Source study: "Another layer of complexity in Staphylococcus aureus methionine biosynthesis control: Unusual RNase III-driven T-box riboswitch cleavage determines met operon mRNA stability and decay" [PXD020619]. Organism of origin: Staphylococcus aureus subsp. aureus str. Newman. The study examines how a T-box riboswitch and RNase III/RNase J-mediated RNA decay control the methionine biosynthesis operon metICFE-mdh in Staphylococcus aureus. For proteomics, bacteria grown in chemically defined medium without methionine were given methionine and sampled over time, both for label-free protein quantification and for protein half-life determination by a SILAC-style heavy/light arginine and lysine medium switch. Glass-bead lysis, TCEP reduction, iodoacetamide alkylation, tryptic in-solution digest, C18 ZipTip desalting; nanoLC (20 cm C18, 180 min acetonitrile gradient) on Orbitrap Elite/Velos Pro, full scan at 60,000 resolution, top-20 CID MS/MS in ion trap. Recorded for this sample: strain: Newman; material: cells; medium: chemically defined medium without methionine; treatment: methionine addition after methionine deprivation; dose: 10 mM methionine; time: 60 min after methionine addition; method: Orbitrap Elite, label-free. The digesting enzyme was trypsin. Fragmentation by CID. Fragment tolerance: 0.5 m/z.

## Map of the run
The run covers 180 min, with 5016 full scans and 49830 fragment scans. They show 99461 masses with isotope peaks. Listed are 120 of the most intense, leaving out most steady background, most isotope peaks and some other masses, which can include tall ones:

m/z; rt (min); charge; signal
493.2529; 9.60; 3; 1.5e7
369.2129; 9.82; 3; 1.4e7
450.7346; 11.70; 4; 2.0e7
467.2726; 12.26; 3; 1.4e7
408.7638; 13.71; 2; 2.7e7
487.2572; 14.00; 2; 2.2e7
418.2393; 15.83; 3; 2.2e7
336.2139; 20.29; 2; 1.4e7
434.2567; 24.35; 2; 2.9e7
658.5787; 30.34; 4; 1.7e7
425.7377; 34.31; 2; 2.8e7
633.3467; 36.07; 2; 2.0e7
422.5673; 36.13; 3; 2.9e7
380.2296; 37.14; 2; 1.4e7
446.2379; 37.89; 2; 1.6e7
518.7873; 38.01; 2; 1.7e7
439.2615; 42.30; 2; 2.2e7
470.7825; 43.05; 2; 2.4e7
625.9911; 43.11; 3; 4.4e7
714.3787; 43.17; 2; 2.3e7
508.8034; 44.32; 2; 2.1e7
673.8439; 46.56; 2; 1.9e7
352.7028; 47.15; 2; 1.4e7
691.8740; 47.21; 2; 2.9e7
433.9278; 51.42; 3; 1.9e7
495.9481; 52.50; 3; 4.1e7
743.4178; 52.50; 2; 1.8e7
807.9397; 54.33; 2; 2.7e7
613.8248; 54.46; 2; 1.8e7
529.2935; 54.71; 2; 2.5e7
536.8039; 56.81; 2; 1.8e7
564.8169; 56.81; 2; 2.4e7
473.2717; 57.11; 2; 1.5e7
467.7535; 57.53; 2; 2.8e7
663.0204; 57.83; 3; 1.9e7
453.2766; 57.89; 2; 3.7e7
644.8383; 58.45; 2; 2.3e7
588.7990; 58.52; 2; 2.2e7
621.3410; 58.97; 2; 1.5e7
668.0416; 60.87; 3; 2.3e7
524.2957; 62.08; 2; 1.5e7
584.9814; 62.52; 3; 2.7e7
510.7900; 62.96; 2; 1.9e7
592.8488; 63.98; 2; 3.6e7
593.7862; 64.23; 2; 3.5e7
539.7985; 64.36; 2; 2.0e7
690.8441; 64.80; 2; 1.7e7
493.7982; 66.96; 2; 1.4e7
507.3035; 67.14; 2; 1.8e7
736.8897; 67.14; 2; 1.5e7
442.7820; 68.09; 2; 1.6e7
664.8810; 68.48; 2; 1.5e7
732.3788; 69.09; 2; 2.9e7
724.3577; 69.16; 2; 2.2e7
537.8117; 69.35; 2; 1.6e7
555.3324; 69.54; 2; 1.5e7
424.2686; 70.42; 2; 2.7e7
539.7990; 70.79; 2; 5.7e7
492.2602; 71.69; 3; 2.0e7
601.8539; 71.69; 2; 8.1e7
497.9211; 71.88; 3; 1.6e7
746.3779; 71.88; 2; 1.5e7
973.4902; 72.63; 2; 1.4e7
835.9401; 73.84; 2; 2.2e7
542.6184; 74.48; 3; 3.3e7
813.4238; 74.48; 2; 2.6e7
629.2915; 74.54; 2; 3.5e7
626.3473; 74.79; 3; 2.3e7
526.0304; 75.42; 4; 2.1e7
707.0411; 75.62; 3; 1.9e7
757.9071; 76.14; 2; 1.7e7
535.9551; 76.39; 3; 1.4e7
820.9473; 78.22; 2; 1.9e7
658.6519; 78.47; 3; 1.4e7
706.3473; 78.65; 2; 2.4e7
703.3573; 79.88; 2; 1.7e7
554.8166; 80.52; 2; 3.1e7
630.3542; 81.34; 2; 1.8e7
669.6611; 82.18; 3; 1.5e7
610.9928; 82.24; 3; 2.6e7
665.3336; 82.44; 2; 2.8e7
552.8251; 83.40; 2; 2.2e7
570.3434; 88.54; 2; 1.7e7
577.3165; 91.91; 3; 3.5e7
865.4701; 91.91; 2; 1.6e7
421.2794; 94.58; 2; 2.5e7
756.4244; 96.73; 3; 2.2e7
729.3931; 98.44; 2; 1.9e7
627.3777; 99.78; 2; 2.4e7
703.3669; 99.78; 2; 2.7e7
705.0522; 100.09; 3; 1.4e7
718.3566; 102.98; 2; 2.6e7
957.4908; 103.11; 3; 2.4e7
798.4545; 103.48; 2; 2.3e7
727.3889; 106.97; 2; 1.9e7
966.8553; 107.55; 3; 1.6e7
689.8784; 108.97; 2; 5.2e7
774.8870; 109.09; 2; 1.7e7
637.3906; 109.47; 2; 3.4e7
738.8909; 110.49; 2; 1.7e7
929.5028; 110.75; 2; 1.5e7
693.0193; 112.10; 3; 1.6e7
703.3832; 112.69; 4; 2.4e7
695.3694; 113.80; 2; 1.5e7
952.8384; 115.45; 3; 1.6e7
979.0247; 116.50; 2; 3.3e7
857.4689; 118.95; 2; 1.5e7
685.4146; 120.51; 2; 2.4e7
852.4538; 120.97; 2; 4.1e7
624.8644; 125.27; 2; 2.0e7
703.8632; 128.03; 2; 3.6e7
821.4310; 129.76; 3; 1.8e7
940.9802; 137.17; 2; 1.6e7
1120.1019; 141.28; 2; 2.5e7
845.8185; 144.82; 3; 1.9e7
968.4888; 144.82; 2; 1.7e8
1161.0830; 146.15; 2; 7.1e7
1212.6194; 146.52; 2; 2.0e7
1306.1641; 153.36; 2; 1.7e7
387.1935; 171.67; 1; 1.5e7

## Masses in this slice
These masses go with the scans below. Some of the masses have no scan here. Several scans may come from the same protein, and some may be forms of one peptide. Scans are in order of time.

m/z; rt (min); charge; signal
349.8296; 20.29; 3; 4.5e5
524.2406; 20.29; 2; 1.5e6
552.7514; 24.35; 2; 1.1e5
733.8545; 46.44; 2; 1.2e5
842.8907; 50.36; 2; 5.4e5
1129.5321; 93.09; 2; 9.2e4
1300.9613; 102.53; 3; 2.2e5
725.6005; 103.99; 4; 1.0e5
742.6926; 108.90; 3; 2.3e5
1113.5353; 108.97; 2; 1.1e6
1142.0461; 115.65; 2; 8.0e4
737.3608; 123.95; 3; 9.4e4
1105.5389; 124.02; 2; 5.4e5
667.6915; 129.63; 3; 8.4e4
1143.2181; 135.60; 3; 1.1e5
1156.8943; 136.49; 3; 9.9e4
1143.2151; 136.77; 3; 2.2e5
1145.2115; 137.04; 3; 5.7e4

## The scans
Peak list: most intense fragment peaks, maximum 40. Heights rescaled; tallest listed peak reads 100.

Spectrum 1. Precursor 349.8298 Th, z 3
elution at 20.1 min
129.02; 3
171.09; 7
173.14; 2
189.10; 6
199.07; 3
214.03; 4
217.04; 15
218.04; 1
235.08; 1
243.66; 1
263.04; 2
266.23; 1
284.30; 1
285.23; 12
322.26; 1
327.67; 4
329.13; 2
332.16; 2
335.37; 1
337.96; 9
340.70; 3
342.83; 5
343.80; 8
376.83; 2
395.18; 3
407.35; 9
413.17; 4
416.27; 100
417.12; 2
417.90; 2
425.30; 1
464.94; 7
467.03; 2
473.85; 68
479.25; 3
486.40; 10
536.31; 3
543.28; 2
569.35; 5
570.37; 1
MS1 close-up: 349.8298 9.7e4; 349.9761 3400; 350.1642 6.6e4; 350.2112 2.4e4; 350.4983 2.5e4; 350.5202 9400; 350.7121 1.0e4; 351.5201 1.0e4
What it could be: {"TDFDGVEHK": "very high"}
Protein: Protein/nucleic acid deglycase HchA (hchA, A6QEK3)
Peaks accounted for: 189.10 a2, 199.07 b2-H2O, 217.04 b2, 285.23 y5++, 342.83 y6++, 343.80 precursor-H2O+++, 395.18 y3-H2O, 407.35 y7-H2O++, 413.17 y3, 416.27 y7++, 473.85 y8++, 479.25 b4, 536.31 b5, 569.35 y5, 570.37 y5 M+1

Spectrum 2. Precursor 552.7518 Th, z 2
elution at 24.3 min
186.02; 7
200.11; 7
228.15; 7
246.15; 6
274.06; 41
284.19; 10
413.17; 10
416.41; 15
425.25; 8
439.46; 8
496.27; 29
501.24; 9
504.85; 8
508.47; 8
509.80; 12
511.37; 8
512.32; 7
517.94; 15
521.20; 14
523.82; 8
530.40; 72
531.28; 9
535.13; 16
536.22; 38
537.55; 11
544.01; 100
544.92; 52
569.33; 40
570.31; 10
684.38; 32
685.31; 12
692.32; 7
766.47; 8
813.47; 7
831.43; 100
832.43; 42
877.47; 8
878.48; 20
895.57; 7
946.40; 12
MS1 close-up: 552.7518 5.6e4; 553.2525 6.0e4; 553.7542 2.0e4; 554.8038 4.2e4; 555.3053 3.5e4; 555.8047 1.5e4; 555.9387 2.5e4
Relative to scan 1, this peptide measures about 57.02 Da heavier. Recurring here: that scan's y3, y5 and y7++. Moved by the same mass: that scan's b2 to 274.06, b4 to 536.22.
What it could be: {"(+57.02)-TDFDGVEHK": "moderate", "TD(+57.02)FDGVEHK": "very low"}
The site of the modification is ambiguous.
Protein: Protein/nucleic acid deglycase HchA (hchA, A6QEK3), if the peptide is right
Peaks accounted for (best match): 246.15 a2, 274.06 b2, 284.19 y2, 413.17 y3, 416.41 y7++, 536.22 b4, 544.01 precursor-H2O++, 569.33 y5, 570.31 y5 M+1, 684.38 y6, 685.31 y6 M+1, 692.32 b6, 813.47 y7-H2O, 831.43 y7, 832.43 y7 M+1, 946.40 y8

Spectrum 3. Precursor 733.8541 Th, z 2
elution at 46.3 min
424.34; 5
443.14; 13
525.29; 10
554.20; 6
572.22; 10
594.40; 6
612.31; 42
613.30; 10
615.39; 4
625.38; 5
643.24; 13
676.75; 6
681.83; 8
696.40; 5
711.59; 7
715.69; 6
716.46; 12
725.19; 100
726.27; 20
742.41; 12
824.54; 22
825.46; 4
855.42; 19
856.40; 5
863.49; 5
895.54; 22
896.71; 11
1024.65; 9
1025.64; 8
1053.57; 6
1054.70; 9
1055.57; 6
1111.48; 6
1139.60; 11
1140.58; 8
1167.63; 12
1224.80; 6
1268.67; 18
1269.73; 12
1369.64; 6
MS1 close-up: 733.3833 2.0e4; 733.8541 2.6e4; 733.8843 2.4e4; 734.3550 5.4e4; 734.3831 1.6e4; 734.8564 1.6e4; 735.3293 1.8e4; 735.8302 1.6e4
What it could be: {"PTEDEAVISTYNK": "very high"}
Protein: Protein/nucleic acid deglycase HchA (hchA, A6QEK3)
Peaks accounted for: 424.34 y3, 443.14 b4, 525.29 y4, 554.20 b5-H2O, 572.22 b5, 594.40 y5-H2O, 612.31 y5, 613.30 y5 M+1, 625.38 b6-H2O, 643.24 b6, 725.19 precursor-H2O++, 742.41 b7, 824.54 y7, 825.46 y7 M+1, 855.42 b8, 856.40 b8 M+1, 895.54 y8, 896.71 y8 M+1, 1024.65 y9, 1139.60 y10, 1140.58 y10 M+1, 1268.67 y11, 1269.73 y11 M+1, 1369.64 y12

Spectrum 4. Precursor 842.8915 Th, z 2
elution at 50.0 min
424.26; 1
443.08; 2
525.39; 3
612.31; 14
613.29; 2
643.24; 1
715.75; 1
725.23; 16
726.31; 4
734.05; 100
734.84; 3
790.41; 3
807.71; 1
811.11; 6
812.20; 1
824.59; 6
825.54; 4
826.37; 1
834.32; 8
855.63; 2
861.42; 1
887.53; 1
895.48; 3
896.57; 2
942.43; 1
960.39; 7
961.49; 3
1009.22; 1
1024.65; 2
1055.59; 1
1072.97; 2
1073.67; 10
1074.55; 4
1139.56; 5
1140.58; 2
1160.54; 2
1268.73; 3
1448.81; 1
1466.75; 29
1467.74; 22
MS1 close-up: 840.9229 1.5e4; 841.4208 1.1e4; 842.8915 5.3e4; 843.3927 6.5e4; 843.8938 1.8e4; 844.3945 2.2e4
Compared with scan 3, the neutral mass is about 218.07 Da heavier. The peaks in common include scan 3's y3, y4, y5, y7, y8, y9, y10 and y11. Moved by the same mass: that scan's b5 to 790.41 (b7 here), b6 to 861.42 (b8 here), b7 to 960.39 (b9 here), b8 to 1073.67 (b10 here).
What it could be: {"AM(+15.99)PTEDEAVISTYNK": "very high"}
Protein: Protein/nucleic acid deglycase HchA (hchA, A6QEK3)
Peaks accounted for: 424.26 y3, 525.39 y4, 612.31 y5, 613.29 y5 M+1, 725.23 y6 or y13-H2O++, 734.05 y13++, 790.41 b7, 824.59 y7, 861.42 b8, 895.48 y8, 896.57 y8 M+1, 960.39 b9, 961.49 b9 M+1, 1024.65 y9, 1073.67 b10, 1074.55 b10 M+1, 1139.56 y10, 1140.58 y10 M+1, 1268.73 y11, 1466.75 y13, 1467.74 y13 M+1

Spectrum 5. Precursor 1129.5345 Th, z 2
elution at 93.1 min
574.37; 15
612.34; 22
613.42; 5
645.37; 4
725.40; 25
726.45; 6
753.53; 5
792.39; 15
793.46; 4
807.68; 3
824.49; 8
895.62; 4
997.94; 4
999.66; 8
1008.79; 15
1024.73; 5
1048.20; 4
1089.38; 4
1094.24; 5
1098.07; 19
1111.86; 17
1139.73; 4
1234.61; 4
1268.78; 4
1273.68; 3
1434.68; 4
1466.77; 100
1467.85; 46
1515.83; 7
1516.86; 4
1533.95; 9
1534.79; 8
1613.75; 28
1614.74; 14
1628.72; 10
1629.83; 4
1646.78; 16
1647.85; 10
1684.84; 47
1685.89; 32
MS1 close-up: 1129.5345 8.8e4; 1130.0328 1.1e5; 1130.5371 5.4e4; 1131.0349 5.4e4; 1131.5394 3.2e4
Relative to scan 4, this peptide measures about 573.29 Da heavier. Recurring here: that scan's y5, y7, y8, y10, y11 and y13. Shifted by that mass: scan 4's b8 to 1434.68 (b12 here), b10 to 1646.78 (b14 here).
What it could be: {"LELW(+31.99)AM(+15.99)PTEDEAVISTYNK": "high"}
Protein: Protein/nucleic acid deglycase HchA (hchA, A6QEK3)
Peaks accounted for: 574.37 b4, 612.34 y5, 613.42 y5 M+1, 645.37 b5, 725.40 y6, 726.45 y6 M+1, 792.39 b6, 793.46 b6 M+1, 824.49 y7, 895.62 y8, 999.66 y17-H2O++, 1008.79 y17++, 1139.73 y10, 1234.61 b10, 1268.78 y11, 1434.68 b12, 1466.77 y13, 1467.85 y13 M+1, 1515.83 b13-H2O, 1516.86 b13-H2O M+1, 1613.75 y14, 1614.74 y14 M+1, 1628.72 b14-H2O, 1629.83 b14-H2O M+1, 1646.78 b14, 1647.85 b14 M+1, 1684.84 y15, 1685.89 y15 M+1

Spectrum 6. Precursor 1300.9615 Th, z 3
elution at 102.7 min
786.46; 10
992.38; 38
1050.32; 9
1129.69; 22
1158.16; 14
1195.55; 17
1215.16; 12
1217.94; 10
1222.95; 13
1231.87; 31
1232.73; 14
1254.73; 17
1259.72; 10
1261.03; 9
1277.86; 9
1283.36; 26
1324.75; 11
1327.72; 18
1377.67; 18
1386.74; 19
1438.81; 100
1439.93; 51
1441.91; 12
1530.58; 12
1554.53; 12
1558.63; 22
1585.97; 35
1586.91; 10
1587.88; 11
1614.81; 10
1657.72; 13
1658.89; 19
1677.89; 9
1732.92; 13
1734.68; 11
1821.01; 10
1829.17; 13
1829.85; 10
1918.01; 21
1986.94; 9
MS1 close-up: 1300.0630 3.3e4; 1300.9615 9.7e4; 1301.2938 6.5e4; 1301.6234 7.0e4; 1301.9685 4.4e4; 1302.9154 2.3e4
What it could be: {"SQDVNELSKQPTPDKAEDN(+0.98)AFFPSPYSLSQYTAPK": "low", "SQDVNELSKQPTPDKAEDNAFFPSPYSLSQYTAPK with an M+1 precursor": "very low"}
A deamidated peptide is hard to tell from a heavier isotope of the unmodified one.
Protein: Protein/nucleic acid deglycase HchA (hchA, A6QEK3), if the peptide is right
Peaks accounted for (best match): 786.46 b7, 992.38 b18++, 1129.69 b10, 1231.87 b22++, 1254.73 y11, 1327.72 b12, 1386.74 y25++, 1438.81 y13, 1439.93 y13 M+1, 1441.91 y26-H2O++, 1554.53 b28++, 1558.63 y28++, 1585.97 y14, 1586.91 y14 M+1, 1614.81 y29++, 1732.92 y15

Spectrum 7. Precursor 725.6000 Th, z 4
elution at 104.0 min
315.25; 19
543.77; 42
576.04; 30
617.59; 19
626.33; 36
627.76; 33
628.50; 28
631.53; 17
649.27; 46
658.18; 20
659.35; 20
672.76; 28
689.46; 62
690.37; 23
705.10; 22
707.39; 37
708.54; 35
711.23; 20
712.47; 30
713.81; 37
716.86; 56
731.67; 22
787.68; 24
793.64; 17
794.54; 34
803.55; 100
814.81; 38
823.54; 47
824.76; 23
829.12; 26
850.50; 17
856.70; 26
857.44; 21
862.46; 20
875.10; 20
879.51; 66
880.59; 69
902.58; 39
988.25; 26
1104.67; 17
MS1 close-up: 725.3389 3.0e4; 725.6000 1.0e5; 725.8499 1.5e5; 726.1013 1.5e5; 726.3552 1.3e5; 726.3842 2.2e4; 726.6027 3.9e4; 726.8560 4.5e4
What it could be: {"QPTPDKAEDNAFFPSPYSLSQYTAPK": "high"}
Protein: Protein/nucleic acid deglycase HchA (hchA, A6QEK3)
Peaks accounted for: 315.25 y3, 658.18 b12++, 707.39 y6, 731.67 b13++, 793.64 y14++, 794.54 y7, 823.54 b15++, 850.50 b8-NH3, 902.58 y16++

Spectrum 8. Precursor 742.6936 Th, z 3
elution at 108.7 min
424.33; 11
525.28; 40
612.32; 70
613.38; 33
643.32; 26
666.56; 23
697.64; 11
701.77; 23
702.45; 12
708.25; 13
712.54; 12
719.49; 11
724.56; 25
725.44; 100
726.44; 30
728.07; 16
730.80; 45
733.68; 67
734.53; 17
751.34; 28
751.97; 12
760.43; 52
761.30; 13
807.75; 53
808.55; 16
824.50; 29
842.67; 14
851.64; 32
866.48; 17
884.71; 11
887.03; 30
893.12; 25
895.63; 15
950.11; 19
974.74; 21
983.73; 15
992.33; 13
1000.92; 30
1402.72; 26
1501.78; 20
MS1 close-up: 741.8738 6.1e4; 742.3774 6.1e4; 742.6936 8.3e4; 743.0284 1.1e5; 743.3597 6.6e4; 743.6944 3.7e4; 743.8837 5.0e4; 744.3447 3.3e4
Relative to scan 5, the neutral mass is about 32.00 Da lighter. The peaks in common include that scan's y5, y6, y7 and y8. Shifted by that mass, divided by the ion's charge: that scan's b6 to 760.43, b12 to 1402.72, y17++ to 992.33.
What it could be: {"LELWAM(+15.99)PTEDEAVISTYNK": "very high"}
Protein: Protein/nucleic acid deglycase HchA (hchA, A6QEK3)
Peaks accounted for: 424.33 y3, 525.28 y4, 612.32 y5, 666.56 b11++, 701.77 b12++, 725.44 y6, 726.44 y6 M+1, 733.68 y13++, 751.34 b13++, 760.43 b6, 761.30 b6 M+1, 807.75 y14++ or b14++, 824.50 y7, 842.67 b15-H2O++ or y15++, 851.64 b15++, 893.12 b16-H2O++, 895.63 y8, 974.74 b17-H2O++, 983.73 b17++ or y17-H2O++, 992.33 y17++, 1402.72 b12, 1501.78 b13

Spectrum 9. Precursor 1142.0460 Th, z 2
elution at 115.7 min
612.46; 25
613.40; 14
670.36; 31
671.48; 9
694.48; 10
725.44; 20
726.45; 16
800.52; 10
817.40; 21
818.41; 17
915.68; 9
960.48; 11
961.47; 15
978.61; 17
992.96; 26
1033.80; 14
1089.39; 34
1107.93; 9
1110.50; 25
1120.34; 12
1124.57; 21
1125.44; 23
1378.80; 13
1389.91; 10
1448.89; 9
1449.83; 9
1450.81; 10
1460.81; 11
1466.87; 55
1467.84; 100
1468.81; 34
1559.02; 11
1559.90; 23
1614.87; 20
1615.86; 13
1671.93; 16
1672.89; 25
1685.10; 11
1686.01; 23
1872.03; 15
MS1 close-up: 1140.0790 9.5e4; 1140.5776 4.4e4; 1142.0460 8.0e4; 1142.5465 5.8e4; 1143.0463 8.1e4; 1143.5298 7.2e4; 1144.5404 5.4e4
What it could be: {"(+57.02)-LELWAM(+15.99)PTEDEAVISTYNK": "very low"}
Protein: Protein/nucleic acid deglycase HchA (hchA, A6QEK3), if the peptide is right
Peaks accounted for: 612.46 y5, 670.36 b5, 671.48 b5 M+1, 725.44 y6, 817.40 b6, 1449.83 y13-NH3, 1450.81 y13-NH3 M+1, 1466.87 y13, 1559.02 b13, 1671.93 b14, 1685.10 y15

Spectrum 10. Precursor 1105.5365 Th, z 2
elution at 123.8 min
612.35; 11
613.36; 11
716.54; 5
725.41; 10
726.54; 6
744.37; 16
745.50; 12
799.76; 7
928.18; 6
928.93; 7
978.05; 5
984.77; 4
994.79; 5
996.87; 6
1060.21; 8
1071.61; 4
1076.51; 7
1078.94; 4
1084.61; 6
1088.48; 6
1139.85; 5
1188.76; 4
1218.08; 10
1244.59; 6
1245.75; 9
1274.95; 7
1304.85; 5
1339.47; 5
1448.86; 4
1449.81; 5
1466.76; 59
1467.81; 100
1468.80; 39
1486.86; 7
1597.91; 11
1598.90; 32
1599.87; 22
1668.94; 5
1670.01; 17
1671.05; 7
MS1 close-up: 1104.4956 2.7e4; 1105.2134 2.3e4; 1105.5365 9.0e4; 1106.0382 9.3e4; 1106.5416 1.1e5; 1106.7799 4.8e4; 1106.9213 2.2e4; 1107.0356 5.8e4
Relative to scan 8, the neutral mass is about 16.00 Da lighter. Shared peaks include that scan's y5 and y6. Shifted by that mass: that scan's b6 to 744.37.
What it could be: {"LELWAMPTEDEAVISTYNK": "high"}
Protein: Protein/nucleic acid deglycase HchA (hchA, A6QEK3)
Peaks accounted for: 612.35 y5, 613.36 b5, 716.54 a6, 725.41 y6, 744.37 b6, 928.18 y16++, 1071.61 b9, 1448.86 y13-H2O, 1449.81 y13-NH3, 1466.76 y13, 1467.81 b13-H2O, 1468.80 b13-H2O M+1, 1597.91 y14, 1598.90 b14, 1599.87 b14 M+1, 1668.94 y15

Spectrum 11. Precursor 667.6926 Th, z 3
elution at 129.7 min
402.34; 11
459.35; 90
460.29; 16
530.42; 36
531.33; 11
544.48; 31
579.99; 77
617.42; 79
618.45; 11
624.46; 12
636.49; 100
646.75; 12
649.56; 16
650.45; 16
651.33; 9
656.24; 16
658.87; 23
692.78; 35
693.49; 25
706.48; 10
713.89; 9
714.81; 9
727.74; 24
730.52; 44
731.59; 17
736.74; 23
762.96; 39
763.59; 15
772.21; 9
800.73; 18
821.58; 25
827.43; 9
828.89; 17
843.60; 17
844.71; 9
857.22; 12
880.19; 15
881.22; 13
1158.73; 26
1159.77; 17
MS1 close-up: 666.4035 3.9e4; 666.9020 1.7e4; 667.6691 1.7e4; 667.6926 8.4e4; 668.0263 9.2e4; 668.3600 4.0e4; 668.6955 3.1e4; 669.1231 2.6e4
What it could be: {"FIVTLC(+47.98)HGPAALLSAGINR": "low", "FIVTLC(+47.98)HGPAALLSAGLNR": "low"}
I/L variants: identical fragment masses.
Protein: Protein/nucleic acid deglycase HchA (hchA, A6QEK3)
Peaks accounted for (best match): 402.34 y3, 459.35 y4, 530.42 y5, 531.33 y5 M+1, 544.48 b10++, 579.99 b11++, 617.42 y6, 618.45 y6 M+1, 636.49 b12++, 692.78 b13++, 714.81 y14++, 730.52 y7, 731.59 y7 M+1, 736.74 b14++, 762.96 b15-H2O++, 772.21 b15++, 800.73 b16++, 821.58 y16++, 843.60 y8, 844.71 y8 M+1, 857.22 b17++, 1158.73 b11, 1159.77 b11 M+1

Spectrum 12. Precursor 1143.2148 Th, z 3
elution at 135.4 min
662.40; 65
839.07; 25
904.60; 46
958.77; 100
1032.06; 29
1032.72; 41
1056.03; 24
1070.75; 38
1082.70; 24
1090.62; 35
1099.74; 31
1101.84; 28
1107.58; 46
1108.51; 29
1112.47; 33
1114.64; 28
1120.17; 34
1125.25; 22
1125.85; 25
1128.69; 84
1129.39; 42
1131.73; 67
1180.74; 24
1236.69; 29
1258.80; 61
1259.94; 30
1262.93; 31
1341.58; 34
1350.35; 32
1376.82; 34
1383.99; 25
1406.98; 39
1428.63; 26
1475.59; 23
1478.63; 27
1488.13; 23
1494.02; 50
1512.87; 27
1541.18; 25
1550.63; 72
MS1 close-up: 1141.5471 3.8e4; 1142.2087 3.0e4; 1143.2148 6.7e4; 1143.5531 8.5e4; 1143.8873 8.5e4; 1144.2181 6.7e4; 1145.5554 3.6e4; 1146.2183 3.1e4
What it could be: no confident match

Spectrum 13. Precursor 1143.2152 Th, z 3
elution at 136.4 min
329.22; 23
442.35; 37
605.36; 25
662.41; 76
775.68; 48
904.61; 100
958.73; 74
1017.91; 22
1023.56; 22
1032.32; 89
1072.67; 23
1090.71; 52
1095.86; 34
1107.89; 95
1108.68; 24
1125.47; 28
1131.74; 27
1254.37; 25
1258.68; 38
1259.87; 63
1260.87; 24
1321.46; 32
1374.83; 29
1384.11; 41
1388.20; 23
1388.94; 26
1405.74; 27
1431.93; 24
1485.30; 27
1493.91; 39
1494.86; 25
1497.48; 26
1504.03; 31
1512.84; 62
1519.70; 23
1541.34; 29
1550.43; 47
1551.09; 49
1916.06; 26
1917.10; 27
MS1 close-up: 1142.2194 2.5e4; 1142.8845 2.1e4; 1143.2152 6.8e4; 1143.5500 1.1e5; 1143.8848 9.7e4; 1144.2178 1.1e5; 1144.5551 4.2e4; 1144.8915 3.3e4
What it could be: {"EKSP(+15.99)LEGYSVC(+57.02)VFPDSLDEGANIEIGYLPGR": "moderate"}
Protein: Protein/nucleic acid deglycase HchA (hchA, A6QEK3), if the peptide is right
Peaks accounted for: 329.22 y3, 442.35 y4, 605.36 y5, 662.41 y6, 775.68 y7, 904.61 y8, 958.73 y18++, 1017.91 y9, 1032.32 y19++, 1072.67 y20-H2O++, 1131.74 y10, 1259.87 y12, 1260.87 y12 M+1, 1374.83 b25-H2O++, 1384.11 b25++, 1388.94 y13, 1493.91 b27++, 1504.03 y14, 1512.84 b13, 1541.34 b28-H2O++, 1550.43 b28++, 1916.06 y18, 1917.10 y18 M+1

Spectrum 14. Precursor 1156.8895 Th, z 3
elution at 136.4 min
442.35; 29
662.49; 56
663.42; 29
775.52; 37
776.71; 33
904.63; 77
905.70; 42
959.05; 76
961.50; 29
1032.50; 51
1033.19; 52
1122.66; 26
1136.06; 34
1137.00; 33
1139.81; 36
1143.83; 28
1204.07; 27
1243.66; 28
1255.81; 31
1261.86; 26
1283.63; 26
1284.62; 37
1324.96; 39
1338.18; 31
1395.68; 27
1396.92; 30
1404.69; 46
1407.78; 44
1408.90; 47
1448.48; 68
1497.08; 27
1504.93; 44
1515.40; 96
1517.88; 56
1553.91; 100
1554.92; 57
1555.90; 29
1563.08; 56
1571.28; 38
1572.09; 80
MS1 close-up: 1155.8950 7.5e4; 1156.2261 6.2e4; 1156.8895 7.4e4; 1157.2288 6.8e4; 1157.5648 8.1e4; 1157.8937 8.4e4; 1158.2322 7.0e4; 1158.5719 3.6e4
What it could be: {"(+57.02)-EKSPLEGYSVC(+57.02)VFPDSLDEGANIEIGYLPGR": "very low"}
Protein: Protein/nucleic acid deglycase HchA (hchA, A6QEK3), if the peptide is right
Peaks accounted for: 442.35 y4, 662.49 y6, 663.42 y6 M+1, 775.52 y7, 904.63 y8, 905.70 y8 M+1, 961.50 b8, 1032.50 y19++, 1553.91 b13, 1554.92 b13 M+1

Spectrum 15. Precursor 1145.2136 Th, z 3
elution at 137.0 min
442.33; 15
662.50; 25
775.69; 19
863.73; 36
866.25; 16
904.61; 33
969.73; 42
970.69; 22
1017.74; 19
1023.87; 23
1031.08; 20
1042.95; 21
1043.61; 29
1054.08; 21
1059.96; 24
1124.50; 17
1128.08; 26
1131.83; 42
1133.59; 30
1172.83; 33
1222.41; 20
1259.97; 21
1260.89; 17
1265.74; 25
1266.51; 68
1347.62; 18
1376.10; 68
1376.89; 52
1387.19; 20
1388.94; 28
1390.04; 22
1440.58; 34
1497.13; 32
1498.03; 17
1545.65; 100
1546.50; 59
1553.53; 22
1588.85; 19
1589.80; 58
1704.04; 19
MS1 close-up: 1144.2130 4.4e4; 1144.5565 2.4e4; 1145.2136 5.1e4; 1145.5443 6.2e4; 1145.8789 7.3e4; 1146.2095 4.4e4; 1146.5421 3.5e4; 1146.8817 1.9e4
What it could be: {"EKSPLEGYSVC(+57.02)VFPDSLDEGANIEIGYLPGR with a sodium ion in place of a proton (+21.982 Da); the site is not settled": "high"}
Protein: Protein/nucleic acid deglycase HchA (hchA, A6QEK3)
Peaks accounted for: 442.33 b4 or y4, 662.50 y6, 775.69 y7, 866.25 b15++, 904.61 b8 or y8, 969.73 y18++, 1017.74 y9, 1023.87 b18++, 1042.95 y19++, 1131.83 y10, 1172.83 y21++, 1222.41 y22++, 1259.97 y12, 1260.89 y12 M+1, 1265.74 y23++ or b23++, 1347.62 y24++, 1376.10 y25++, 1388.94 y13, 1390.04 y13 M+1, 1440.58 y26++, 1497.13 y27++ or b27++, 1545.65 y28++, 1553.53 b28++, 1588.85 y29++, 1704.04 y16

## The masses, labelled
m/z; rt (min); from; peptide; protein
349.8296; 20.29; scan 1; TDFDGVEHK; hchA
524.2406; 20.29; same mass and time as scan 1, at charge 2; TDFDGVEHK; hchA
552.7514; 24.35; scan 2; (+57.02)-TDFDGVEHK (uncertain); hchA, if the peptide is right
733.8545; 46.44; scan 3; PTEDEAVISTYNK; hchA
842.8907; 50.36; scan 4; AM(+15.99)PTEDEAVISTYNK; hchA
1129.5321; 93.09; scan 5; LELW(+31.99)AM(+15.99)PTEDEAVISTYNK; hchA
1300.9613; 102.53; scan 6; SQDVNELSKQPTPDKAEDN(+0.98)AFFPSPYSLSQYTAPK (only a guess); hchA, if the peptide is right
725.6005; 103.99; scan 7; QPTPDKAEDNAFFPSPYSLSQYTAPK; hchA
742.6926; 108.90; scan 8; LELWAM(+15.99)PTEDEAVISTYNK; hchA
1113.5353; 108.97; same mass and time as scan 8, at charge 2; LELWAM(+15.99)PTEDEAVISTYNK; hchA
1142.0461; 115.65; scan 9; (+57.02)-LELWAM(+15.99)PTEDEAVISTYNK (only a guess); hchA, if the peptide is right
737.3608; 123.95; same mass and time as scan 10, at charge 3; LELWAMPTEDEAVISTYNK; hchA
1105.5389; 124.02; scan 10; LELWAMPTEDEAVISTYNK; hchA
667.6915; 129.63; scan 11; FIVTLC(+47.98)HGPAALLSAGINR (I or L uncertain); hchA
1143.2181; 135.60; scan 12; not assigned; -
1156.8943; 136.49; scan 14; (+57.02)-EKSPLEGYSVC(+57.02)VFPDSLDEGANIEIGYLPGR (only a guess); hchA, if the peptide is right
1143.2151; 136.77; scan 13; EKSP(+15.99)LEGYSVC(+57.02)VFPDSLDEGANIEIGYLPGR (uncertain); hchA, if the peptide is right
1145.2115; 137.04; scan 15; EKSPLEGYSVC(+57.02)VFPDSLDEGANIEIGYLPGR and a sodium ion in place of a proton (+21.982 Da), position not fixed by the fragments; hchA

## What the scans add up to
- Scans 1, 3, 4, 5, 7, 8, 10, 11 and 15: 7 peptides of Protein/nucleic acid deglycase HchA (hchA, A6QEK3). These scans cover residues 11-45, 108-126 and 185-234 of its 292 residues. Scans 2, 6, 9, 13 and 14 may belong here too.